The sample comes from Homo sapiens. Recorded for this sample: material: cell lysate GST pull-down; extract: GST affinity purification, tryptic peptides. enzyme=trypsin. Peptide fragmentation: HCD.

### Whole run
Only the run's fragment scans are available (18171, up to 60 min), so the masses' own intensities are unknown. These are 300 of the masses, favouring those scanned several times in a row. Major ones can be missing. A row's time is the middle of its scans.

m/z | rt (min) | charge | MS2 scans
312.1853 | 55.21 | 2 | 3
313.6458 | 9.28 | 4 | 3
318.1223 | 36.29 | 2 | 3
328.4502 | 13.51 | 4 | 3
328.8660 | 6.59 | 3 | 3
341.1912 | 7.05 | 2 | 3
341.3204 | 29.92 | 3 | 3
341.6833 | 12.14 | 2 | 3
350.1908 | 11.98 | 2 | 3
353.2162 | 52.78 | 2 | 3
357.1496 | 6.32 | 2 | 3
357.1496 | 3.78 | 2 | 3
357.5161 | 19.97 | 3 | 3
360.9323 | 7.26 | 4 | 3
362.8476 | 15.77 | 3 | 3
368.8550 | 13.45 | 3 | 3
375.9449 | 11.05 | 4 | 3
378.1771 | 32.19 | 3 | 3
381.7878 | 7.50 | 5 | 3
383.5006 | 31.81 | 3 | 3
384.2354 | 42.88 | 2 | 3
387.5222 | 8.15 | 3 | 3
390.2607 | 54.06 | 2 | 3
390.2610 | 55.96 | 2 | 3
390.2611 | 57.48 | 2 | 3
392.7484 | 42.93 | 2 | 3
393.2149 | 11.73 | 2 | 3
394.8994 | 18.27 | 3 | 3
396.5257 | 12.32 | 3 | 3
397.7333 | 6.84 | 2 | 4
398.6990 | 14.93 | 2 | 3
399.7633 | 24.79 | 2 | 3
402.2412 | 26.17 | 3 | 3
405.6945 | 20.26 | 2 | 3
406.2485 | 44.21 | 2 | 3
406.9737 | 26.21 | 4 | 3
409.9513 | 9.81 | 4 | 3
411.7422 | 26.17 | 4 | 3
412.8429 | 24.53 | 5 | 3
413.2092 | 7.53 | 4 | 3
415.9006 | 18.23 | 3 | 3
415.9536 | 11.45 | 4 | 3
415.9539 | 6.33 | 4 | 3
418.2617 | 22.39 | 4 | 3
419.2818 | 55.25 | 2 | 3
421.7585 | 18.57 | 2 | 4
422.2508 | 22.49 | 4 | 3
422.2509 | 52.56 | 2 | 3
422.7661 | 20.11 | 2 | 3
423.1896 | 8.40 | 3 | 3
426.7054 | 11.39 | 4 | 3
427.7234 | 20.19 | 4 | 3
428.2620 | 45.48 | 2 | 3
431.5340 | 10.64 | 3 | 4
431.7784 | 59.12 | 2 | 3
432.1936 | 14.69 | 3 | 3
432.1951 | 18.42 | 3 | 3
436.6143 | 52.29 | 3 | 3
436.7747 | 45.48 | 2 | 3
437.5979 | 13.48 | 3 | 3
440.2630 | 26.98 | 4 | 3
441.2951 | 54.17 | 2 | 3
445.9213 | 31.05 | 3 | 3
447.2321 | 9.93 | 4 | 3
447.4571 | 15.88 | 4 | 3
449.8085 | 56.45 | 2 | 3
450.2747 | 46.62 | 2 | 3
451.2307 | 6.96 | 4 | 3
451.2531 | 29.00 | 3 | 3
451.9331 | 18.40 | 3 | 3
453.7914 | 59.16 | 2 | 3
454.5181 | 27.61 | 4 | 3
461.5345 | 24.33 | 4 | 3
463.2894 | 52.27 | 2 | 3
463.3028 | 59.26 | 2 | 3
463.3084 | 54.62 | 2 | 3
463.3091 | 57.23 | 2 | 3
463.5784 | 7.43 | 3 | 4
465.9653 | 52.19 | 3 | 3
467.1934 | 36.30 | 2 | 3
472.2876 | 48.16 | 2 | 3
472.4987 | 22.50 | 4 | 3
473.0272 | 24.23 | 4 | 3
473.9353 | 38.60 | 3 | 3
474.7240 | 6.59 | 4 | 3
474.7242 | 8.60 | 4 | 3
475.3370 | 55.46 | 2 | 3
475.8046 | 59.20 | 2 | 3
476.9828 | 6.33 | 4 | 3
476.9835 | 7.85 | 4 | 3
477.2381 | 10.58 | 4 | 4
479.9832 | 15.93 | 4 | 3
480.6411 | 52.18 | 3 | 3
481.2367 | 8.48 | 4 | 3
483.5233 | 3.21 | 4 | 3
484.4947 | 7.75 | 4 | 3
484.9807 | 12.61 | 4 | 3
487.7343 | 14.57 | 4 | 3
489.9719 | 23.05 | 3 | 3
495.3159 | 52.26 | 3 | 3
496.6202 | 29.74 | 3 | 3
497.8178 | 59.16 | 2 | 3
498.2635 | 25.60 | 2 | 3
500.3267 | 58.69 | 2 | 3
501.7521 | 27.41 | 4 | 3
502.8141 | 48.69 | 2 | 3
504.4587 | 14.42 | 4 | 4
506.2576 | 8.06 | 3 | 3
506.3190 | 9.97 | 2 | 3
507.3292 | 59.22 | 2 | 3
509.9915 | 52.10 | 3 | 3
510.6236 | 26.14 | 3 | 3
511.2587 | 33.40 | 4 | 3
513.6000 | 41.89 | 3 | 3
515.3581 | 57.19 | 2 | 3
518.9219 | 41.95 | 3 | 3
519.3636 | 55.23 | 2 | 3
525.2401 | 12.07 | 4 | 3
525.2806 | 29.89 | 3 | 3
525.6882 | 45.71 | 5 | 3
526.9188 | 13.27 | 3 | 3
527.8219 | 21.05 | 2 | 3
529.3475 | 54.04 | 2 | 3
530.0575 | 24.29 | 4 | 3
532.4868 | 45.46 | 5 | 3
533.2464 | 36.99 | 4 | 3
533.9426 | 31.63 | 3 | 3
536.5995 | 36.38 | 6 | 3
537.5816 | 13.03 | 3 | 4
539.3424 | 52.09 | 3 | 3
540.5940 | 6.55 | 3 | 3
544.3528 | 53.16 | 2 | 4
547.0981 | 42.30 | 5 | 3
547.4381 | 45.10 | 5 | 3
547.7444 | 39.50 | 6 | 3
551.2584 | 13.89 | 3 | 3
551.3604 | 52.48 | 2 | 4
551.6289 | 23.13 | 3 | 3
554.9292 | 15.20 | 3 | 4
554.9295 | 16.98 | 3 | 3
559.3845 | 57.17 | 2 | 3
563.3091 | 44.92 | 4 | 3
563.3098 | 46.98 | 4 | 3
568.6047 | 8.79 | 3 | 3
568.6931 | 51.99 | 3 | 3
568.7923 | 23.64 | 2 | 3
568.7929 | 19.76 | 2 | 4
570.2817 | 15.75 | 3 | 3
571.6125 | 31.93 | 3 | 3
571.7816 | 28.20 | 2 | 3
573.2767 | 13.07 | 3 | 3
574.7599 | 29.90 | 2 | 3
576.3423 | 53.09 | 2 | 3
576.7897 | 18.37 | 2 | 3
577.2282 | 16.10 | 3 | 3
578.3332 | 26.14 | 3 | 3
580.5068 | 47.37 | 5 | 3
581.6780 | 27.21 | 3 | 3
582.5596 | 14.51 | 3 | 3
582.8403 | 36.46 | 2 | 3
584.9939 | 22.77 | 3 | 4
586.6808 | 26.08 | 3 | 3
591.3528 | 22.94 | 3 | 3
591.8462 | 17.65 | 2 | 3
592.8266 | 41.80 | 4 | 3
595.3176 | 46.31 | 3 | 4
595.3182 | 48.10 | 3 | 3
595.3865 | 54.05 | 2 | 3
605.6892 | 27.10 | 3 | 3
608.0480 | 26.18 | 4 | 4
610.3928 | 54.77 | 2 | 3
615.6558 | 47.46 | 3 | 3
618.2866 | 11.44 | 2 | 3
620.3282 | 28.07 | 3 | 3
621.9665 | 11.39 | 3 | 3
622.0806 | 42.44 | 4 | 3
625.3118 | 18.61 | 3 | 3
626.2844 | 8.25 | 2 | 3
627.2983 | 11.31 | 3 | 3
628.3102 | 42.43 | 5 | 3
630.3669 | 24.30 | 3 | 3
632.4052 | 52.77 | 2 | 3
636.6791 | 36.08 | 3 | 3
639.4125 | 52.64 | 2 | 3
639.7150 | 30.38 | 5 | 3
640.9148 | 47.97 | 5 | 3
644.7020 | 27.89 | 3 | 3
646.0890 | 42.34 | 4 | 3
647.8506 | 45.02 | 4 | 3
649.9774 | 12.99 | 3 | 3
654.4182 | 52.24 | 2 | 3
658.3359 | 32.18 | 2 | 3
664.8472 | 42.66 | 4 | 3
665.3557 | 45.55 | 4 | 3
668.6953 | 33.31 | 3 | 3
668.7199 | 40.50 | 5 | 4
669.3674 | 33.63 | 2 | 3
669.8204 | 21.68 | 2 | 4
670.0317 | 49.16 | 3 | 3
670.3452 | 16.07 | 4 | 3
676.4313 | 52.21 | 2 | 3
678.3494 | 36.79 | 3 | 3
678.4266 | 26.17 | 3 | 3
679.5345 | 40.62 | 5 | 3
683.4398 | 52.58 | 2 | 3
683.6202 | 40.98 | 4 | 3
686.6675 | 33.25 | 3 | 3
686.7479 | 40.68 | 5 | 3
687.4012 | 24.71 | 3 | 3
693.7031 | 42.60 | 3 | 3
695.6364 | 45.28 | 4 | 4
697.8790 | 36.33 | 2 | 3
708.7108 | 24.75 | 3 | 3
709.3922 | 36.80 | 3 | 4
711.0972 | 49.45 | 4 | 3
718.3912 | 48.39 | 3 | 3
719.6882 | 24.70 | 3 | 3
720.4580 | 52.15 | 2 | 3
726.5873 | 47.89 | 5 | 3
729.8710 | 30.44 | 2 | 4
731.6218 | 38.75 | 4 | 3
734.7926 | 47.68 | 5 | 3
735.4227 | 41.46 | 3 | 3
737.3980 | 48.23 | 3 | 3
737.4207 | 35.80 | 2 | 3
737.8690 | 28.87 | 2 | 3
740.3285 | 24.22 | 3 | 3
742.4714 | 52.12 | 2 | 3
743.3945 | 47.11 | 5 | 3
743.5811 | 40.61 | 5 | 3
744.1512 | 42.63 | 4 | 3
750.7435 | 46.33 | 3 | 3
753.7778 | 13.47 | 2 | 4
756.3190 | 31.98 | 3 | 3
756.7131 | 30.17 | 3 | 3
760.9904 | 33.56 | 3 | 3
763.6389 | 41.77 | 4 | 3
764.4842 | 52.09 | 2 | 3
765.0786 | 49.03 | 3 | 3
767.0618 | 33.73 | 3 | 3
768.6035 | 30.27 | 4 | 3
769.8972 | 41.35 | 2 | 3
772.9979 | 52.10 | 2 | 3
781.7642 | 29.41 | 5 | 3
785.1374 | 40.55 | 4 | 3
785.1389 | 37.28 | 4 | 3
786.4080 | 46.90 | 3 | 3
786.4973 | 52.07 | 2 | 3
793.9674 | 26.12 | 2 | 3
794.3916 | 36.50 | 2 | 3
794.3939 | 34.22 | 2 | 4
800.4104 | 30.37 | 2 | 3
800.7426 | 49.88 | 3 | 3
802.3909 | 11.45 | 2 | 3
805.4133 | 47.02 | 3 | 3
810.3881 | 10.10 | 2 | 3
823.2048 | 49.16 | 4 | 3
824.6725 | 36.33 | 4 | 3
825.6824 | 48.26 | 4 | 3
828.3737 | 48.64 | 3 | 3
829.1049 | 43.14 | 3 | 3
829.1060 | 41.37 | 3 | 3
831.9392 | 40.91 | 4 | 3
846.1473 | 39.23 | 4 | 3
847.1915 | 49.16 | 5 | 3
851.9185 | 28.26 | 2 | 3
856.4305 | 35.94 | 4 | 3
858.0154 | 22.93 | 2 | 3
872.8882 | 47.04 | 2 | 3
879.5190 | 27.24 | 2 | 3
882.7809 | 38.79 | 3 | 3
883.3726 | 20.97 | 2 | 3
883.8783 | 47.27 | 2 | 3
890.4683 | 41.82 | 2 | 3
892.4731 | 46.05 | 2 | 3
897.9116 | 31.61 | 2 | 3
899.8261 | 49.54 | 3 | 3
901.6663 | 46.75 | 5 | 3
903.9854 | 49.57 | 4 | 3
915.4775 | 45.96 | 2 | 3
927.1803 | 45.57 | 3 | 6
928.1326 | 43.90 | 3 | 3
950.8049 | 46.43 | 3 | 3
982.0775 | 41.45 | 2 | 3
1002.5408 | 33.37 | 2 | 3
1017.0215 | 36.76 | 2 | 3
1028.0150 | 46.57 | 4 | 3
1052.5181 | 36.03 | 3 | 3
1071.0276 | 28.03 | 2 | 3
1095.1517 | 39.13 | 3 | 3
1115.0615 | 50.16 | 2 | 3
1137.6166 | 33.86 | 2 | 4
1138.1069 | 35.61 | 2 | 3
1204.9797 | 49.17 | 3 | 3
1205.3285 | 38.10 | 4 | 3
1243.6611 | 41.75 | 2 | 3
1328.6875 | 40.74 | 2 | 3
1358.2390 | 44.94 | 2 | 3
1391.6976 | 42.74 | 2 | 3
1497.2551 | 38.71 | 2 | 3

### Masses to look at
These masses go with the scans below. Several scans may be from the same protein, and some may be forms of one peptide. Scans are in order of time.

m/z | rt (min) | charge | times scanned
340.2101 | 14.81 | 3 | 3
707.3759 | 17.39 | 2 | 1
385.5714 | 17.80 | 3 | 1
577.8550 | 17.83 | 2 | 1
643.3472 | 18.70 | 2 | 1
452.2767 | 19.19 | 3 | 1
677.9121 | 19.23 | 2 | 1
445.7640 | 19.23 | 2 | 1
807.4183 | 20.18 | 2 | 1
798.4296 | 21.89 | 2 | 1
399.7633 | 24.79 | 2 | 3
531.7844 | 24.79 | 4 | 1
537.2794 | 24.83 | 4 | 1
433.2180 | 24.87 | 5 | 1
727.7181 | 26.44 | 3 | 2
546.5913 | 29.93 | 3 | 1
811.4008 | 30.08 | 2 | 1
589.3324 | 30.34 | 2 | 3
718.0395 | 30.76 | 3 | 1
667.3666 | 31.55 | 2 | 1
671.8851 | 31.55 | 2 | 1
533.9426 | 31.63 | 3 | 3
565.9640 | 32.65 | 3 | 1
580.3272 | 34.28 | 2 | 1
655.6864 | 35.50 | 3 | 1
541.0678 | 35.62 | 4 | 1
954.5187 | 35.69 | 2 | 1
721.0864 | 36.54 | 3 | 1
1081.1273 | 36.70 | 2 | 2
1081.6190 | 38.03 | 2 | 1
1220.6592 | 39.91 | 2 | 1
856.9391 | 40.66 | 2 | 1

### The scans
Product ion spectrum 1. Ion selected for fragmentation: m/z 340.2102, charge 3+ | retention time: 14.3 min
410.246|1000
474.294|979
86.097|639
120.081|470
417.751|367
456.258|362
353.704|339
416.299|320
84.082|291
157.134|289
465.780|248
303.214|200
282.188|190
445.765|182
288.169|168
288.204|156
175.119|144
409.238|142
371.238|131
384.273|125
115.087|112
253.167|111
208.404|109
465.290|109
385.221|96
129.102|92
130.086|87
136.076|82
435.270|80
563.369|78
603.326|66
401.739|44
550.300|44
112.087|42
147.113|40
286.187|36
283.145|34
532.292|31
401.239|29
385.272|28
Assigned peaks:
mz,ion
474.294,y7++
86.097,immonium L/I
120.081,immonium F
417.751,y6++
456.258,b4
416.299,y3
84.082,immonium K-NH3
157.134,a2
465.780,y7-NH3++
303.214,y2
282.188,y4++
409.238,y6-NH3++
465.290,y7-H2O++
385.221,internal-LRD
129.102,y1-H2O
130.086,y1-NH3
563.369,y4
603.326,b5
112.087,immonium R-NH3
147.113,y1
286.187,y2-NH3
532.292,internal-LRDF
Hits:
- ALRDFLRK | 0.99
Source protein: Carbonyl reductase [NADPH] 1 (CBR1, P16152) (or a close relative)

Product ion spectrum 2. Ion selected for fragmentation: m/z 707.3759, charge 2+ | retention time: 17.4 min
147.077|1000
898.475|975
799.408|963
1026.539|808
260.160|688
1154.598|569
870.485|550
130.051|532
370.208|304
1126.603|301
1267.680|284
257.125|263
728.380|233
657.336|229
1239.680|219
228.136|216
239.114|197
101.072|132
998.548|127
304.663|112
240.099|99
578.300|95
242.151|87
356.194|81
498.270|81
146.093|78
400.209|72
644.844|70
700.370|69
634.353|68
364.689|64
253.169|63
Assigned peaks:
mz,ion
147.077,y1
898.475,b9
799.408,b8
1026.539,b10
260.160,y2
1154.598,b11
870.485,a9
130.051,y1-NH3
370.208,y3-H2O
1126.603,a11
1267.680,b12
257.125,internal-QQ
728.380,b7
657.336,b6
1239.680,a12
228.136,internal-VQ
101.072,immonium Q
998.548,a10
242.151,y2-H2O
356.194,internal-VQQ
498.270,y4-H2O
400.209,b8++
364.689,b7++
Hits:
- DVTRGQAAVQQLQ | 0.99
Source protein: Carbonyl reductase [NADPH] 1 (CBR1, P16152)

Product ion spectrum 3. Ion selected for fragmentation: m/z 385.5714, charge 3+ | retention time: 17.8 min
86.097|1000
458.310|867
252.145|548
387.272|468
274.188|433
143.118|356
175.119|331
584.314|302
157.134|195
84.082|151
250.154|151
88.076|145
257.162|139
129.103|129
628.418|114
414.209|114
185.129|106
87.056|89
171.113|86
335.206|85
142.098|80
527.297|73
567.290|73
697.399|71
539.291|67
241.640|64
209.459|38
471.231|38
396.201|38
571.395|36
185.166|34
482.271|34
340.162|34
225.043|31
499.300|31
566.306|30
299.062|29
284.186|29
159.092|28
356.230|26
Assigned peaks:
mz,ion
86.097,immonium L/I
458.310,y4
387.272,y3
274.188,y2
143.118,internal-GI-CO
175.119,y1
584.314,b7
157.134,internal-LA-CO
84.082,immonium K-NH3
257.162,y2-NH3
628.418,y6
414.209,b5
185.129,internal-LA
87.056,a2
171.113,internal-GI
527.297,b6
567.290,b7-NH3
697.399,b8
396.201,b5-H2O
571.395,y5
340.162,b4-NH3
499.300,a6
566.306,b7-H2O
356.230,internal-KGIG
Hits:
- GGNKGIGLAIVR | 0.99
Source protein: Carbonyl reductase [NADPH] 1 (CBR1, P16152)

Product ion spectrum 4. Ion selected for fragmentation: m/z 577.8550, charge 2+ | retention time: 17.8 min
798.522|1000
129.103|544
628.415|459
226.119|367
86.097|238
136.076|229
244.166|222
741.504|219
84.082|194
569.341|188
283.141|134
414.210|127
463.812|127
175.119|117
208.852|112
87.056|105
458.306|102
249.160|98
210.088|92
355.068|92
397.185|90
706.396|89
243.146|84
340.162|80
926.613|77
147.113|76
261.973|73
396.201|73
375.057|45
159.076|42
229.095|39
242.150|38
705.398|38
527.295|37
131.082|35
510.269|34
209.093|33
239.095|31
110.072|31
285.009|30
The same neutral mass as scan 3, in a different charge state and at about the same time. Recurring here: scan 3's b5, b6, y1, y4 and y6.
Assigned peaks:
mz,ion
798.522,y8
628.415,y6
86.097,immonium L/I
741.504,y7
84.082,immonium K-NH3
569.341,parent-NH3++
414.210,b5
463.812,y9++
175.119,y1
87.056,a2
458.306,y4
397.185,b5-NH3
243.146,internal-NK
340.162,b4-NH3
926.613,y9
396.201,b5-H2O
229.095,b3
242.150,internal-GLA
527.295,b6
510.269,b6-NH3
Hits:
- GGNKGIGLAIVR | 0.99
Source protein: Carbonyl reductase [NADPH] 1 (CBR1, P16152)

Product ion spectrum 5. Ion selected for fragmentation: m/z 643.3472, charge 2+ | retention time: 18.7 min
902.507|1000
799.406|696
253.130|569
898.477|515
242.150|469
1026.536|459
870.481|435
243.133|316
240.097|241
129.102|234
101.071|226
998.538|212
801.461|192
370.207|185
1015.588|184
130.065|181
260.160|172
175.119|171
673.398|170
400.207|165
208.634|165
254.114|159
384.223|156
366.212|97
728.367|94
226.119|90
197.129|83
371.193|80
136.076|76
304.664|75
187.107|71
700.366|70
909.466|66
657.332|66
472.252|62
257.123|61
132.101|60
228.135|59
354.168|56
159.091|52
Against scan 2, the neutral mass is about 128.06 Da lighter. The peaks in common include scan 2's b6, b7, b8, b8++, b9 and b10. Moved by the same mass: that scan's y2 to 132.101 (y1 here).
Assigned peaks:
mz,ion
799.406,b8
898.477,b9
242.150,y2-H2O
1026.536,b10
870.481,a9
243.133,y2-NH3
101.071,immonium Q
998.538,a10
370.207,y3-H2O
260.160,y2
400.207,b8++
728.367,b7
371.193,y3-NH3
187.107,a2
657.332,b6
472.252,b4
257.123,internal-GQA
132.101,y1
Hits:
- DVTRGQAAVQQL | 0.99
Source protein: Carbonyl reductase [NADPH] 1 (CBR1, P16152)

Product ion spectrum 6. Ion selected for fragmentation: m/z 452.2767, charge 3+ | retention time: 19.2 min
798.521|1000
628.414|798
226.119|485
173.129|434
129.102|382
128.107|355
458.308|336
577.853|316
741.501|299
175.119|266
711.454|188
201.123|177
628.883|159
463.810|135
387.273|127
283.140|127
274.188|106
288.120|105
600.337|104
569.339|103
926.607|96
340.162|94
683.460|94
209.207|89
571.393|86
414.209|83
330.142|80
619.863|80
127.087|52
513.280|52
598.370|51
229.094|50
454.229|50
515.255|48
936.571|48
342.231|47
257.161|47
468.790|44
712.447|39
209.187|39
Relative to scan 4, the neutral mass is about 200.11 Da heavier. Shared peaks include that scan's y1, y4, y6, y7, y8, y9 and y9++.
Assigned peaks:
mz,ion
798.521,y8
628.414,y6
173.129,a2
458.308,y4
577.853,y12++
741.501,y7
175.119,y1
201.123,b2
463.810,y9++
387.273,y3
274.188,y2
569.339,y12-NH3++
926.607,y9
571.393,y5
330.142,internal-TGGN
619.863,y13-NH3++
229.094,internal-GGN
257.161,y2-NH3
Hits:
- VTGGNKGIGLAIVR | 0.99
Source protein: Carbonyl reductase [NADPH] 1 (CBR1, P16152)

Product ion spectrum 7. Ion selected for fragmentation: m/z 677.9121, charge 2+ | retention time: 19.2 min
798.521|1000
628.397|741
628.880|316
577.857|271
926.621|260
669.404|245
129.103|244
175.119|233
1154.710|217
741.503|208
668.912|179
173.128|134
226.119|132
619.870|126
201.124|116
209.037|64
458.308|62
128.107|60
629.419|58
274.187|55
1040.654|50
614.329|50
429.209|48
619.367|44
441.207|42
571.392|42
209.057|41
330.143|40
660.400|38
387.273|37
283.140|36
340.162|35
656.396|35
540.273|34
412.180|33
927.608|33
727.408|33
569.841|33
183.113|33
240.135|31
Same neutral mass as scan 6, in a different charge state and at about the same time. Shared peaks include scan 6's y2, y3, y4, y5, y7, y8, y9 and y12++.
Assigned peaks:
mz,ion
798.521,y8
577.857,y12++
926.621,y9
669.404,parent-NH3++
175.119,y1
1154.710,y12
741.503,y7
668.912,parent-H2O++
173.128,a2
619.870,y13-NH3++
201.124,b2
458.308,y4
274.187,y2
1040.654,y10
614.329,b7
429.209,b5
619.367,y13-H2O++
571.392,y5
330.143,internal-TGGN
387.273,y3
540.273,b6-NH3
412.180,b5-NH3
727.408,b8
183.113,b2-H2O
240.135,b3-H2O
Hits:
- VTGGNKGIGLAIVR | 0.99
Source protein: Carbonyl reductase [NADPH] 1 (CBR1, P16152)

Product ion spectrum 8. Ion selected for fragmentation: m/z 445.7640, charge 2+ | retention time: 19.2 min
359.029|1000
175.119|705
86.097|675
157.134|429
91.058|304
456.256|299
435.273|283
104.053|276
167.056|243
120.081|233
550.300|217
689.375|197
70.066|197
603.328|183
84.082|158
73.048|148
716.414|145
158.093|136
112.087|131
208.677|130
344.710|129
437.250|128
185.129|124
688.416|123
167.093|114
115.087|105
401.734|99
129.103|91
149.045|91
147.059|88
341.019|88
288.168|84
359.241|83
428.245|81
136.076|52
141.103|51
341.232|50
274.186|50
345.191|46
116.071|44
Compared with scan 1, the neutral mass is about 128.10 Da lighter. Shared peaks include that scan's b4 and b5. Shifted by that mass: scan 1's y2 to 175.119 (y1 here), y4 to 435.273 (y3 here).
Assigned peaks:
mz,ion
175.119,y1
86.097,immonium L/I
157.134,a2
456.256,b4
435.273,y3
120.081,immonium F
550.300,y4
689.375,y5-NH3
603.328,b5
716.414,b6
158.093,y1-NH3
112.087,immonium R-NH3
437.250,parent-NH3++
185.129,b2
688.416,a6
401.734,y6-NH3++
341.232,b3
345.191,y5-NH3++
Hits:
- ALRDFLR | 0.98
Source protein: Carbonyl reductase [NADPH] 1 (CBR1, P16152) (or a close relative)

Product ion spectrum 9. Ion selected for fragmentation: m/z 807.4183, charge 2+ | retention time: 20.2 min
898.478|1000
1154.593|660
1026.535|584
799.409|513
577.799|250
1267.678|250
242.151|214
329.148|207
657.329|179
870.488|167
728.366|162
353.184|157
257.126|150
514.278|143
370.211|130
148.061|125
Relative to scan 2, this peptide measures about 200.08 Da heavier. The peaks in common include scan 2's b6, b7, b8, b9, b10, b11 and b12.
Assigned peaks:
mz,ion
898.478,b9
1154.593,b11
1026.535,b10
799.409,b8
577.799,b11++
1267.678,b12
242.151,internal-QL
329.148,y3-H2O
657.329,b6
728.366,b7
257.126,internal-QQ
370.211,internal-QQL
148.061,y1
Hits:
- DVTRGQAAVQQLQAE | 0.99
Source protein: Carbonyl reductase [NADPH] 1 (CBR1, P16152)

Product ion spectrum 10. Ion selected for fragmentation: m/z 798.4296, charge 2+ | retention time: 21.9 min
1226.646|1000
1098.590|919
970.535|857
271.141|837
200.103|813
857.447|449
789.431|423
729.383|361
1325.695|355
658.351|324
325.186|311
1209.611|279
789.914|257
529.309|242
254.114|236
Assigned peaks:
mz,ion
1226.646,y11
1098.590,y10
970.535,y9
271.141,b3
200.103,b2
857.447,y8
789.431,parent-H2O++
729.383,y7
658.351,y6
1209.611,y11-NH3
789.914,parent-NH3++
529.309,y5
254.114,b3-NH3
Hits:
- QAAVQQLQAEGLSPR | 0.99
Source protein: Carbonyl reductase [NADPH] 1 (CBR1, P16152) (or a close relative)

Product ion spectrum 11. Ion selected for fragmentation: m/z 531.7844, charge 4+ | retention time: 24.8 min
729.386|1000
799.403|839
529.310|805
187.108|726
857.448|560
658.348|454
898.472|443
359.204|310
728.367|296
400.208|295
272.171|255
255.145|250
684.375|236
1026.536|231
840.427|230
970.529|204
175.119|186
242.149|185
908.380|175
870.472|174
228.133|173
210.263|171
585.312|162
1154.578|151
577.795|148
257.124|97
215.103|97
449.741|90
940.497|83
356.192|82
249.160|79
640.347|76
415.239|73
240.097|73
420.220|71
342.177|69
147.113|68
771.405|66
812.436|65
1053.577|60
Against scan 9, this peptide measures about 510.29 Da heavier. Recurring here: scan 9's b7, b8, b9, b10, b11 and b11++. Moved by the same mass: that scan's y1 to 658.348 (y6 here).
Assigned peaks:
mz,ion
729.386,y7
799.403,b8
529.310,y5
187.108,a2
857.448,y8
658.348,y6
898.472,b9
359.204,y3
728.367,b7
400.208,b8++
272.171,y2
255.145,y2-NH3
1026.536,b10
840.427,y8-NH3
970.529,y9
175.119,y1
242.149,internal-QL
870.472,a9
228.133,y4-NH3++
1154.578,b11
577.795,b11++
257.124,internal-QQ
215.103,b2
449.741,b9++
356.192,y7-H2O++
640.347,y6-H2O
420.220,y8-H2O++
342.177,y3-NH3
771.405,a8
Hits:
- DVTRGQAAVQQLQAEGLSPR | 0.99
Source protein: Carbonyl reductase [NADPH] 1 (CBR1, P16152)

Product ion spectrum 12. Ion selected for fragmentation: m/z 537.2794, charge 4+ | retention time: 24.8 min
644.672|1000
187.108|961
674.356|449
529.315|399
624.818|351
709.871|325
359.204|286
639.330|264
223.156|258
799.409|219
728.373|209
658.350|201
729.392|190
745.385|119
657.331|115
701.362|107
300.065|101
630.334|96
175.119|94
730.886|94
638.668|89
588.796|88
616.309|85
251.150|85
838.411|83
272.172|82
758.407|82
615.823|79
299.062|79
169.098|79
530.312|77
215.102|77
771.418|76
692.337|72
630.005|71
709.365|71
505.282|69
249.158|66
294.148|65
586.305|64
Assigned peaks: no ion series assigned
Hits: no peptide assigned

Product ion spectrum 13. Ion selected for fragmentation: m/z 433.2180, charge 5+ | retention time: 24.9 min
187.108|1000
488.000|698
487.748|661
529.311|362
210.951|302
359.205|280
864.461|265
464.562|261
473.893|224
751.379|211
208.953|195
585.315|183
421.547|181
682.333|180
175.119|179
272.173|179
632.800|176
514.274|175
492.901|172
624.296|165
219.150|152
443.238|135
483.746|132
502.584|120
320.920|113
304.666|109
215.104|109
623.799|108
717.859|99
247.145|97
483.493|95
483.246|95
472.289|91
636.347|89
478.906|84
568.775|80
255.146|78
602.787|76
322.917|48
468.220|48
Compared with scan 11, this peptide measures about 37.95 Da heavier. Recurring here: that scan's b2, y1, y2, y3 and y5.
Assigned peaks:
mz,ion
187.108,a2
529.311,y5
359.205,y3
682.333,y12++
175.119,y1
272.173,y2
632.800,y11++
624.296,y11-NH3++
443.238,internal-TRGQ
215.104,b2
623.799,y11-H2O++
717.859,y13++
472.289,y4
568.775,y10++
255.146,y2-NH3
Hits:
- DVTRGQAAVQQLQAEGLSPR, carrying a calcium ion in place of two protons (+37.947 Da) at an undetermined site | 0.90
Source protein: Carbonyl reductase [NADPH] 1 (CBR1, P16152)

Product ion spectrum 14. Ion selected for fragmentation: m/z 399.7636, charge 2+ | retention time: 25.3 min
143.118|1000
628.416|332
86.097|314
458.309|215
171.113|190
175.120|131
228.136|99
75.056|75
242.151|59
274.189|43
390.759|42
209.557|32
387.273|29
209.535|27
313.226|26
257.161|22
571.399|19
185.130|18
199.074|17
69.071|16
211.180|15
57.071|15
Relative to scan 3, the neutral mass is about 356.18 Da lighter. Recurring here: scan 3's y1, y2, y3, y4, y5 and y6. Shifted by that mass: scan 3's b6 to 171.113 (b2 here), b7 to 228.136 (b3 here).
Assigned peaks:
mz,ion
143.118,a2
628.416,y6
86.097,immonium L/I
458.309,y4
171.113,b2
175.120,y1
228.136,b3
242.151,internal-GLA
274.189,y2
390.759,parent-H2O++
387.273,y3
257.161,y2-NH3
571.399,y5
185.130,internal-LA
Hits:
- GIGLAIVR | 0.99
Source protein: Carbonyl reductase [NADPH] 1 (CBR1, P16152)

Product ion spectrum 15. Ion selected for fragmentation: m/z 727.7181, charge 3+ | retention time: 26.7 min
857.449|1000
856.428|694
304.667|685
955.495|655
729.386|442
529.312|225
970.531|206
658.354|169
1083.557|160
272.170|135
Assigned peaks:
mz,ion
857.449,y8
856.428,b8
955.495,b9
729.386,y7
529.312,y5
970.531,y9
658.354,y6
1083.557,b10
272.170,y2
Hits:
- [+57.0215]-DVTRGQAAVQQLQAEGLSPR | 0.30
- D[+57.0215]VTRGQAAVQQLQAEGLSPR | 0.05
- none of these | 0.65
The site of the modification is ambiguous.
Source protein: Carbonyl reductase [NADPH] 1 (CBR1, P16152), if the peptide is right

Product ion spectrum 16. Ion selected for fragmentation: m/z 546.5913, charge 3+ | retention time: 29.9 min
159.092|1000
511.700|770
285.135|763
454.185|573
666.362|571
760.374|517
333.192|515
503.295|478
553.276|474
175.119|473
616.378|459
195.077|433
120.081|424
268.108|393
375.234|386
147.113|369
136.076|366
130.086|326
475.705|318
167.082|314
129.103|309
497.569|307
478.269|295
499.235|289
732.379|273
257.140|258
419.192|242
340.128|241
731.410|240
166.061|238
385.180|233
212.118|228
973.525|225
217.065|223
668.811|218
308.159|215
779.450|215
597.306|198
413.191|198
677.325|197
Assigned peaks:
mz,ion
511.700,b8++
285.135,b2
454.185,b7++
503.295,y4
175.119,y1
616.378,y5
120.081,immonium F
375.234,y3
497.569,y12+++
499.235,y8++
257.140,a2
731.410,y6
668.811,y11-NH3++
413.191,b3
677.325,y11++
Hits:
- FHQLDIDDLQSIR with a calcium ion in place of two protons (+37.947 Da) (unlocalised) | 0.90
Source protein: Carbonyl reductase [NADPH] 1 (CBR1, P16152) (or a close relative)

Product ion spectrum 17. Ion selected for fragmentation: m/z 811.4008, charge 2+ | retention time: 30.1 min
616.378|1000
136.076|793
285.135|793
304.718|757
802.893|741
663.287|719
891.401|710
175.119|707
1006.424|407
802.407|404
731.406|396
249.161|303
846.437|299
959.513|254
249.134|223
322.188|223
Compared with scan 16, the neutral mass is about 15.97 Da lighter. Shared peaks include that scan's b2, y1, y5 and y6.
Assigned peaks:
mz,ion
616.378,y5
285.135,b2
802.893,parent-NH3++
663.287,b5
891.401,b7
175.119,y1
1006.424,b8
731.406,y6
846.437,y7
959.513,y8
Hits:
- FHQLDIDDLQSIR with a sodium ion in place of a proton (+21.982 Da); the site is not settled | 0.90
Source protein: Carbonyl reductase [NADPH] 1 (CBR1, P16152) (or a close relative)

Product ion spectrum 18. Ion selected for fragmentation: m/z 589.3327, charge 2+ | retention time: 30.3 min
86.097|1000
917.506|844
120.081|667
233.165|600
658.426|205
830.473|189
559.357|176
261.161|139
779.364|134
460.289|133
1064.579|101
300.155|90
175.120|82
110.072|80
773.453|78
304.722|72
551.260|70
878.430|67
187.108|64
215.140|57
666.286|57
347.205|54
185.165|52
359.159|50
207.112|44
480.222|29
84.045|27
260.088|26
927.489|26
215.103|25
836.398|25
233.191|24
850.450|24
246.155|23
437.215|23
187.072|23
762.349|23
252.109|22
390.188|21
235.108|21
Assigned peaks:
mz,ion
86.097,immonium L/I
917.506,y9
120.081,immonium F
233.165,a2
658.426,y6
830.473,y8
559.357,y5
261.161,b2
460.289,y4
1064.579,y10
175.120,y1
773.453,y7
187.108,internal-DV-CO
215.140,internal-LT
347.205,y3
359.159,internal-SGDV
207.112,internal-FS-CO
260.088,internal-SGD
215.103,internal-DV
246.155,y2
235.108,internal-FS
Hits:
- LFSGDVVLTAR | 0.99
Source protein: Carbonyl reductase [NADPH] 1 (CBR1, P16152)

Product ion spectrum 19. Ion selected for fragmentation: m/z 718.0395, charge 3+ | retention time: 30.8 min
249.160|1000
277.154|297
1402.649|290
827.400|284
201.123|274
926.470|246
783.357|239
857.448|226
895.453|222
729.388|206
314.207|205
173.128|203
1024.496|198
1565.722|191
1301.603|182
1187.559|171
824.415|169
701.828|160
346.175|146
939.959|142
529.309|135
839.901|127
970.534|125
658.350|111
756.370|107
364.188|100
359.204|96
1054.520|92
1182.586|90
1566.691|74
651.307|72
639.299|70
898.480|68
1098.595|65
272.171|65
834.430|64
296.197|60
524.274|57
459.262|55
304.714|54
Compared with scan 11, the neutral mass is about 27.99 Da heavier. Shared peaks include that scan's y2, y3, y5, y6, y7, y8 and y9. Moved by the same mass: that scan's b7 to 756.370, b8 to 827.400, b9 to 926.470, b10 to 1054.520, b11 to 1182.586.
Assigned peaks:
mz,ion
827.400,b8
926.470,b9
857.448,y8
729.388,y7
529.309,y5
970.534,y9
658.350,y6
756.370,b7
359.204,y3
1054.520,b10
1182.586,b11
898.480,a9
1098.595,y10
272.171,y2
Hits:
- [+27.9949]-DVTRGQAAVQQLQAEGLSPR | 0.70
- none of these | 0.30
Source protein: Carbonyl reductase [NADPH] 1 (CBR1, P16152), if the peptide is right

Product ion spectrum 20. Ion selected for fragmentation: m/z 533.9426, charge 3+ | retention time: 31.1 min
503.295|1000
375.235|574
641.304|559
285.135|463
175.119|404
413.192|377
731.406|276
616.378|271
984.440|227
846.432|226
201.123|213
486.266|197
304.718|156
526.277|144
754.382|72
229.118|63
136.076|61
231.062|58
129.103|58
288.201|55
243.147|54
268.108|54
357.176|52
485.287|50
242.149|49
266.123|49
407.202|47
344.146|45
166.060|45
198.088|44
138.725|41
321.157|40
Against scan 17, this peptide measures about 21.98 Da lighter. The peaks in common include that scan's b2, y1, y5, y6 and y7. Shifted by that mass: that scan's b5 to 641.304, b8 to 984.440.
Assigned peaks:
mz,ion
503.295,y4
375.235,y3
641.304,b5
285.135,b2
175.119,y1
413.192,b3
731.406,y6
616.378,y5
984.440,b8
846.432,y7
201.123,internal-SI
486.266,y4-NH3
526.277,b4
754.382,b6
229.118,internal-LD
231.062,internal-DD
288.201,y2
243.147,y4-H2O++
357.176,internal-QLD
485.287,y4-H2O
242.149,internal-QL
266.123,internal-HQ
344.146,internal-DID
321.157,b5++
Hits:
- FHQLDIDDLQSIR | 0.99
Source protein: Carbonyl reductase [NADPH] 1 (CBR1, P16152) (or a close relative)

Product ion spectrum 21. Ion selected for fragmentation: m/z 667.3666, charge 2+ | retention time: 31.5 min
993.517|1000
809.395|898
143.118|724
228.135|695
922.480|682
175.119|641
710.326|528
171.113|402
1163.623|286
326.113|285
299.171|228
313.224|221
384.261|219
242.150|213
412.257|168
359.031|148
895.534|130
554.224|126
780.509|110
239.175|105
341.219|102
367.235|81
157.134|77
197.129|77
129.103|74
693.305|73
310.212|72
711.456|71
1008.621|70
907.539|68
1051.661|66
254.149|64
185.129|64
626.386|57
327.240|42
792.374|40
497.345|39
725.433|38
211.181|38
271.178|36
Relative to scan 14, the neutral mass is about 535.21 Da heavier. Shared peaks include scan 14's b2, b3 and y1. Moved by the same mass: scan 14's y2 to 809.395 (y6 here), y3 to 922.480 (y7 here), y4 to 993.517 (y8 here), y6 to 1163.623 (y10 here).
Assigned peaks:
mz,ion
993.517,y8
809.395,y6
143.118,a2
228.135,b3
922.480,y7
175.119,y1
710.326,y5
171.113,b2
1163.623,y10
326.113,y2
313.224,a4
384.261,a5
242.150,internal-GLA
412.257,b5
895.534,b9
554.224,y4
780.509,b8
341.219,b4
157.134,internal-LA-CO
693.305,y5-NH3
1008.621,b10
185.129,internal-LA
792.374,y6-NH3
Hits:
- GIGLAIVRDLC[+47.9847]R | 0.90
Source protein: Carbonyl reductase [NADPH] 1 (CBR1, P16152)

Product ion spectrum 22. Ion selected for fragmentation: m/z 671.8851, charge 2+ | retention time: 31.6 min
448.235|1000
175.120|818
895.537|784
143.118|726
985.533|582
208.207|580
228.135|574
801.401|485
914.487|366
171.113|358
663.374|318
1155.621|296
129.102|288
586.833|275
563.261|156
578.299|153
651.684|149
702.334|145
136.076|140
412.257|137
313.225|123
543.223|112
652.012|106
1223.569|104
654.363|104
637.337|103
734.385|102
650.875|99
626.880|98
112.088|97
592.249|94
Compared with scan 21, the neutral mass is about 9.04 Da heavier. Shared peaks include scan 21's b2, b3, b5, b9 and y1. Moved by the same mass: scan 21's y4 to 563.261.
Assigned peaks:
mz,ion
448.235,y3
175.120,y1
895.537,b9
143.118,a2
985.533,y8-NH3
228.135,b3
801.401,y6-NH3
914.487,y7-NH3
171.113,b2
663.374,parent-NH3++
586.833,y10++
563.261,y4
702.334,y5-NH3
412.257,b5
112.088,immonium R-NH3
Hits:
- GIGLAIVRDLC[+57.0215]R | 0.99
Source protein: Carbonyl reductase [NADPH] 1 (CBR1, P16152)

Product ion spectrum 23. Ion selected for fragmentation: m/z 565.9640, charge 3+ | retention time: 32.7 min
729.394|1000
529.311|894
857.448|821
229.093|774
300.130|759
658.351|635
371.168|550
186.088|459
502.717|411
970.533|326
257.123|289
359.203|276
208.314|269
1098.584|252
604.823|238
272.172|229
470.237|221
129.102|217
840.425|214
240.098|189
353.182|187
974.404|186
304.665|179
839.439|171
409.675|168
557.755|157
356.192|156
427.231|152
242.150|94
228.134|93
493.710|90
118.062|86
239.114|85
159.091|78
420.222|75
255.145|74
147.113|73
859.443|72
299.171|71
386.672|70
Against scan 10, this peptide measures about 100.03 Da heavier. Recurring here: that scan's y5, y6, y7, y8, y9 and y10. Shifted by that mass: that scan's b2 to 300.130 (b3 here), b3 to 371.168 (b4 here).
Assigned peaks:
mz,ion
729.394,y7
529.311,y5
857.448,y8
229.093,b2
300.130,b3
658.351,y6
371.168,b4
970.533,y9
257.123,internal-QQ
359.203,y3
1098.584,y10
604.823,y11-H2O++
272.172,y2
470.237,b5
840.425,y8-NH3
839.439,b8
356.192,y7-H2O++
427.231,internal-AVQQ
242.150,internal-QL
228.134,y4-NH3++
420.222,y8-H2O++
255.145,y2-NH3
299.171,internal-AVQ
Hits:
- [+43.0058]-GQAAVQQLQAEGLSPR | 0.80
- none of these | 0.20
Source protein: Carbonyl reductase [NADPH] 1 (CBR1, P16152) (or a close relative), if the peptide is right

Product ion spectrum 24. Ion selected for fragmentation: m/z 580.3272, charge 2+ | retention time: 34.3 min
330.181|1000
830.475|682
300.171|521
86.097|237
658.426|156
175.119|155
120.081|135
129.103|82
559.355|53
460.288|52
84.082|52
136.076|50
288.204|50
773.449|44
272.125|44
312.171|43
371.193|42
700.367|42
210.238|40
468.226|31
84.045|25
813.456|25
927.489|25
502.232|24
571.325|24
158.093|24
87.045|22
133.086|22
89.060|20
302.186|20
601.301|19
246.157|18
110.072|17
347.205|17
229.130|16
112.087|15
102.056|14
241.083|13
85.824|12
Compared with scan 18, this peptide measures about 18.01 Da lighter. The peaks in common include scan 18's y1, y2, y3, y4, y5, y6, y7 and y8.
Assigned peaks:
mz,ion
330.181,b3
830.475,y8
86.097,immonium L/I
658.426,y6
175.119,y1
120.081,immonium F
559.355,y5
460.288,y4
773.449,y7
272.125,internal-GDV
312.171,b3-H2O
371.193,internal-GDVV
700.367,b7
813.456,b8
502.232,b5
571.325,parent-H2O++
158.093,y1-NH3
302.186,a3
601.301,b6
246.157,y2
347.205,y3
229.130,y2-NH3
112.087,immonium R-NH3
Hits:
- LFS[-18.0106]GDVVLTAR | 0.85
- none of these | 0.15
Source protein: Carbonyl reductase [NADPH] 1 (CBR1, P16152)

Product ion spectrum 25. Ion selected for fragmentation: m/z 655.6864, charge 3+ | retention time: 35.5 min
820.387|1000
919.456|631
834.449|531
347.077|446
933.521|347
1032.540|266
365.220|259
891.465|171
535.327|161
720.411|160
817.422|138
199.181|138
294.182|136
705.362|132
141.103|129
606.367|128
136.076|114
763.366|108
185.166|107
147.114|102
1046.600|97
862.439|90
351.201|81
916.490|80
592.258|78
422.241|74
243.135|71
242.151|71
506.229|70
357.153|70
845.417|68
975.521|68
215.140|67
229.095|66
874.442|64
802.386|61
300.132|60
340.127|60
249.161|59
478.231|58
Assigned peaks:
mz,ion
820.387,b7
919.456,b8
834.449,y8
933.521,y9
1032.540,b9
365.220,y3
891.465,a8
535.327,y5
720.411,y7
817.422,y8-NH3
294.182,y2
705.362,b6
606.367,y6
136.076,immonium Y
147.114,y1
1046.600,y10
916.490,y9-NH3
242.151,internal-AGI
357.153,internal-NNAG
229.095,internal-NN
300.132,internal-NNA
478.231,b3
Hits:
- [+57.0215]-KEYGGLDVLVNNAGIAFK | 0.45
- K[+57.0215]EYGGLDVLVNNAGIAFK | 0.20
- KE[+57.0215]YGGLDVLVNNAGIAFK | 0.05
- none of these | 0.30
The site of the modification is ambiguous.
Source protein: Carbonyl reductase [NADPH] 1 (CBR1, P16152), if the peptide is right

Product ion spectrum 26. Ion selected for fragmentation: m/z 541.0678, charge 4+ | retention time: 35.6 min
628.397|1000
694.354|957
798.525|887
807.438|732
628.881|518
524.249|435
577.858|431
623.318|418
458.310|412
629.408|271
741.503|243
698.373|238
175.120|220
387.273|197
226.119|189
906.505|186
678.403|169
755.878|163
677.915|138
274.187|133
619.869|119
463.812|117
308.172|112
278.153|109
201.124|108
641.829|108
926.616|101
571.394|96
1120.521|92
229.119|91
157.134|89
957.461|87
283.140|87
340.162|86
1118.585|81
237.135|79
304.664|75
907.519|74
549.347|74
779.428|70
Against scan 7, this peptide measures about 806.43 Da heavier. Shared peaks include scan 7's y2, y3, y4, y5, y7, y8, y9 and y12++.
Assigned peaks:
mz,ion
694.354,b7
798.525,y8
807.438,b8
524.249,b5
577.858,y12++
623.318,b6
458.310,y4
741.503,y7
175.120,y1
387.273,y3
906.505,b9
677.915,y14++
274.187,y2
619.869,y13-NH3++
463.812,y9++
308.172,internal-GIH
201.124,internal-VT
926.616,y9
571.394,y5
237.135,internal-HV
549.347,y11++
Hits:
- [+42.0106]-SSGIHVALVTGGNKGIGLAIVR | 0.99
Source protein: Carbonyl reductase [NADPH] 1 (CBR1, P16152)

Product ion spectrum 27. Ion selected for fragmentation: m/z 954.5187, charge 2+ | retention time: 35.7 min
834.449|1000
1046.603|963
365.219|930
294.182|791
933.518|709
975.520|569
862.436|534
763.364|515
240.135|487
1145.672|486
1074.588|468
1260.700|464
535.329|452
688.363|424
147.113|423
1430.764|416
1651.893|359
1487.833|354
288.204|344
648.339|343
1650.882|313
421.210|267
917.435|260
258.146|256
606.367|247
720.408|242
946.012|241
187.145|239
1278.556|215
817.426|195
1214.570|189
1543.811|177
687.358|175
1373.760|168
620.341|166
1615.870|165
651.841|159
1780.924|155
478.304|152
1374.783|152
Assigned peaks:
mz,ion
834.449,y8
1046.603,y10
365.219,y3
294.182,y2
933.518,y9
975.520,b9
862.436,b8
763.364,b7
240.135,b2-H2O
1145.672,y11
1074.588,b10
1260.700,y12
535.329,y5
147.113,y1
1651.893,y16 isotope
1487.833,y15
648.339,b6
1650.882,y16
421.210,b3
258.146,b2
606.367,y6
720.408,y7
946.012,parent-NH3++
817.426,y8-NH3
1543.811,b15
687.358,b13++
620.341,a6
651.841,b12++
478.304,y4
Hits:
- KEYGGLDVLVNNAGIAFK | 0.99
Source protein: Carbonyl reductase [NADPH] 1 (CBR1, P16152)

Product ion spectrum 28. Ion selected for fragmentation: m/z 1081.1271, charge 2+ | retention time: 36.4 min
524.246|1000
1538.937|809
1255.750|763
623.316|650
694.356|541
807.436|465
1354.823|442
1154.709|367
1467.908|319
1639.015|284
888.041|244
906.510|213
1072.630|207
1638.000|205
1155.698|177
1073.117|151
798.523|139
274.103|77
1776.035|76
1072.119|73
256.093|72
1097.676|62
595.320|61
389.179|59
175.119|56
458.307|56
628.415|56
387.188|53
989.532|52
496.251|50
The same neutral mass as scan 26, at another charge. Shared peaks include that scan's b5, b6, b7, b8, b9, y1, y4 and y8.
Assigned peaks:
mz,ion
524.246,b5
1538.937,y16
1255.750,y13
623.316,b6
694.356,b7
807.436,b8
1354.823,y14
1154.709,y12
1467.908,y15
1639.015,y17 isotope
888.041,y18++
906.510,b9
1072.630,parent-NH3++
1638.000,y17
798.523,y8
274.103,b3
1072.119,parent-H2O++
256.093,b3-H2O
1097.676,y11
595.320,a6
175.119,y1
458.307,y4
628.415,y6
387.188,b4
989.532,b10-H2O
496.251,a5
Hits:
- [+42.0106]-SSGIHVALVTGGNKGIGLAIVR | 0.99
Source protein: Carbonyl reductase [NADPH] 1 (CBR1, P16152)

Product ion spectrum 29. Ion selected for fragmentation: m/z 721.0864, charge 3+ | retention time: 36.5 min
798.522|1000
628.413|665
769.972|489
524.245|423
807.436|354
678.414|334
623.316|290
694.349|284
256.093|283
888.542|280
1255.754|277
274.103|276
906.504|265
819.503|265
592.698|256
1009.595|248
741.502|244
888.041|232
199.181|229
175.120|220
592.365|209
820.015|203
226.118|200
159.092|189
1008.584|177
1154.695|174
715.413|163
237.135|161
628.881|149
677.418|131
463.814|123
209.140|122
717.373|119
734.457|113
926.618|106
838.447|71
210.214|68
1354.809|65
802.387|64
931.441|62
Same neutral mass as scan 28, at another charge and at about the same time. Shared peaks include that scan's b9, y1, y6, y8, y12, y13, y14 and y18++.
Assigned peaks:
mz,ion
798.522,y8
628.413,y6
769.972,y16++
524.245,b5
807.436,b8
623.316,b6
694.349,b7
256.093,b3-H2O
888.542,y18++ isotope
1255.754,y13
274.103,b3
906.504,b9
819.503,y17++
741.502,y7
888.041,y18++
175.120,y1
1154.695,y12
715.413,parent-NH3+++
237.135,internal-HV
463.814,y9++
209.140,internal-HV-CO
734.457,y15++
926.618,y9
1354.809,y14
Hits:
- [+42.0106]-SSGIHVALVTGGNKGIGLAIVR | 0.99
Source protein: Carbonyl reductase [NADPH] 1 (CBR1, P16152)

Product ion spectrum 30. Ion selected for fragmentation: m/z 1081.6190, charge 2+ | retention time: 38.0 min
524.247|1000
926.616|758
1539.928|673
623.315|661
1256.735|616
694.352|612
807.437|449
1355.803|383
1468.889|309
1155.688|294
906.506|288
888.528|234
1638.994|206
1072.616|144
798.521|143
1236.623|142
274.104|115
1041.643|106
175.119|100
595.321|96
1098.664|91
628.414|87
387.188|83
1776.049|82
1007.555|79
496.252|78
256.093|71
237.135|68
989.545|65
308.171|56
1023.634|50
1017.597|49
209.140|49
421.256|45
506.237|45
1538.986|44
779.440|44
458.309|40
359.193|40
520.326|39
Assigned peaks: no ion series assigned
Hits: unknown

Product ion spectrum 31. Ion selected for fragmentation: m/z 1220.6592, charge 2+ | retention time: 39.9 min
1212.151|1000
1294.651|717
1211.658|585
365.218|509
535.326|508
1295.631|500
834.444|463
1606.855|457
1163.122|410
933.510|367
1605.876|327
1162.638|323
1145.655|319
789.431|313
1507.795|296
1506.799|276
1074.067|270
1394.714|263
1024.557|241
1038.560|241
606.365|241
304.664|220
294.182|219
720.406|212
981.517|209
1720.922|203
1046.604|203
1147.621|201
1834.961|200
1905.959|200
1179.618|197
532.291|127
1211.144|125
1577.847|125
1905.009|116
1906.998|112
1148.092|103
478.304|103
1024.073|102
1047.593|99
Assigned peaks:
mz,ion
1212.151,parent-NH3++ isotope
1294.651,b11
1211.658,parent-NH3++
365.218,y3
535.326,y5
834.444,y8
933.510,y9
1605.876,b14
1162.638,y21++
1145.655,y11
789.431,b6
1507.795,b13 isotope
1506.799,b13
606.365,y6
294.182,y2
720.406,y7
981.517,b18++
1046.604,y10
1179.618,b10
532.291,b4
1211.144,parent-H2O++
1905.009,b17
478.304,y4
1024.073,y19-NH3++
Hits:
- DFLRKEYGGLDVLVNNAGIAFK selected as M+1 | 0.99
Source protein: Carbonyl reductase [NADPH] 1 (CBR1, P16152)

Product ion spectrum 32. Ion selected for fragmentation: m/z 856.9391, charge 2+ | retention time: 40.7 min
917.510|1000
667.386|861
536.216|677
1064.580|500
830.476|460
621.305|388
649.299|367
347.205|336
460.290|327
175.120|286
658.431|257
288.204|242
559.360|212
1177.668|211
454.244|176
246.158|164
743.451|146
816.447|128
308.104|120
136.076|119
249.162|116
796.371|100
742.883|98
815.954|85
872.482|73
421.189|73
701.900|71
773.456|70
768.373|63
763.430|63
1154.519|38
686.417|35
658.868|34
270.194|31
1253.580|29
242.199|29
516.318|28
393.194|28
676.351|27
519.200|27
Against scan 18, this peptide measures about 535.21 Da heavier. The peaks in common include scan 18's y3, y4, y5, y6, y7, y8, y9 and y10. Shifted by that mass: scan 18's b2 to 796.371 (b6 here).
Assigned peaks:
mz,ion
917.510,y9
667.386,y12++
536.216,b4
1064.580,y10
830.476,y8
621.305,a5
649.299,b5
347.205,y3
460.290,y4
175.120,y1
658.431,y6
559.360,y5
1177.668,y11
246.158,y2
308.104,internal-C[+47.9847]R
796.371,b6
742.883,y13++
421.189,internal-LC[+47.9847]R
773.456,y7
768.373,a6
1154.519,b10
658.868,y12-NH3++
270.194,internal-RL
1253.580,b11
242.199,internal-RL-CO
Hits:
- DLC[+47.9847]RLFSGDVVLTAR | 0.90
Source protein: Carbonyl reductase [NADPH] 1 (CBR1, P16152)

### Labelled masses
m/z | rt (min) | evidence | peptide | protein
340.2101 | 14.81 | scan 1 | ALRDFLRK | CBR1 (or a close relative)
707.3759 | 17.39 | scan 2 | DVTRGQAAVQQLQ | CBR1
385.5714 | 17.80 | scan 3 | GGNKGIGLAIVR | CBR1
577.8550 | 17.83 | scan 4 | GGNKGIGLAIVR | CBR1
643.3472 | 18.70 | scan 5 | DVTRGQAAVQQL | CBR1
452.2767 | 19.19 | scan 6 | VTGGNKGIGLAIVR | CBR1
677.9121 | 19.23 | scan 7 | VTGGNKGIGLAIVR | CBR1
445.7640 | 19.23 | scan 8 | ALRDFLR | CBR1 (or a close relative)
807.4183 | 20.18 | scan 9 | DVTRGQAAVQQLQAE | CBR1
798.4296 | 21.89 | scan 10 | QAAVQQLQAEGLSPR | CBR1 (or a close relative)
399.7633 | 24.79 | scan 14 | GIGLAIVR | CBR1
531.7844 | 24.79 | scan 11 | DVTRGQAAVQQLQAEGLSPR | CBR1
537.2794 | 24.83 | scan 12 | unknown | -
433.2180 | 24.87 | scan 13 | DVTRGQAAVQQLQAEGLSPR, carrying a calcium ion in place of two protons (+37.947 Da) at an undetermined site | CBR1
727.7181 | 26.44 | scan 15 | [+57.0215]-DVTRGQAAVQQLQAEGLSPR (only a guess) | CBR1, if the peptide is right
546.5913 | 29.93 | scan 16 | FHQLDIDDLQSIR, carrying a calcium ion in place of two protons (+37.947 Da) at an undetermined site | CBR1 (or a close relative)
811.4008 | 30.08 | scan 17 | FHQLDIDDLQSIR with a sodium ion in place of a proton (+21.982 Da); the site is not settled | CBR1 (or a close relative)
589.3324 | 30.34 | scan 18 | LFSGDVVLTAR | CBR1
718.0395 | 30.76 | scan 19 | [+27.9949]-DVTRGQAAVQQLQAEGLSPR (uncertain) | CBR1, if the peptide is right
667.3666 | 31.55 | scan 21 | GIGLAIVRDLC[+47.9847]R | CBR1
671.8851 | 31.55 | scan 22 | GIGLAIVRDLC[+57.0215]R | CBR1
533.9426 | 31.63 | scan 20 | FHQLDIDDLQSIR | CBR1 (or a close relative)
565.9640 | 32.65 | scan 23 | [+43.0058]-GQAAVQQLQAEGLSPR (uncertain) | CBR1 (or a close relative), if the peptide is right
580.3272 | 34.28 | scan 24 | LFS[-18.0106]GDVVLTAR | CBR1
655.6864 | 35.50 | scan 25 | [+57.0215]-KEYGGLDVLVNNAGIAFK (only a guess) | CBR1, if the peptide is right
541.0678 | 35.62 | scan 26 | [+42.0106]-SSGIHVALVTGGNKGIGLAIVR | CBR1
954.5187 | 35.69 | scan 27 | KEYGGLDVLVNNAGIAFK | CBR1
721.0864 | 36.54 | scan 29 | [+42.0106]-SSGIHVALVTGGNKGIGLAIVR | CBR1
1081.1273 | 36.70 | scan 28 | [+42.0106]-SSGIHVALVTGGNKGIGLAIVR | CBR1
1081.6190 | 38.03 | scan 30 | unknown | -
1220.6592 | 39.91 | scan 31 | DFLRKEYGGLDVLVNNAGIAFK selected as M+1 | CBR1
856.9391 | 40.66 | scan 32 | DLC[+47.9847]RLFSGDVVLTAR | CBR1

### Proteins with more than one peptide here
- Scans 1, 2, 3, 4, 5, 6, 7, 8, 9, 10, 11, 13, 14, 16, 17, 18, 20, 21, 22, 24, 26, 27, 28, 29, 31 and 32: 17 peptides of Carbonyl reductase [NADPH] 1 (CBR1, P16152). These scans cover residues 2-96 of its 277 residues. 4 of the peptides could also come from a close relative. Scans 15, 19, 23 and 25 may belong here too.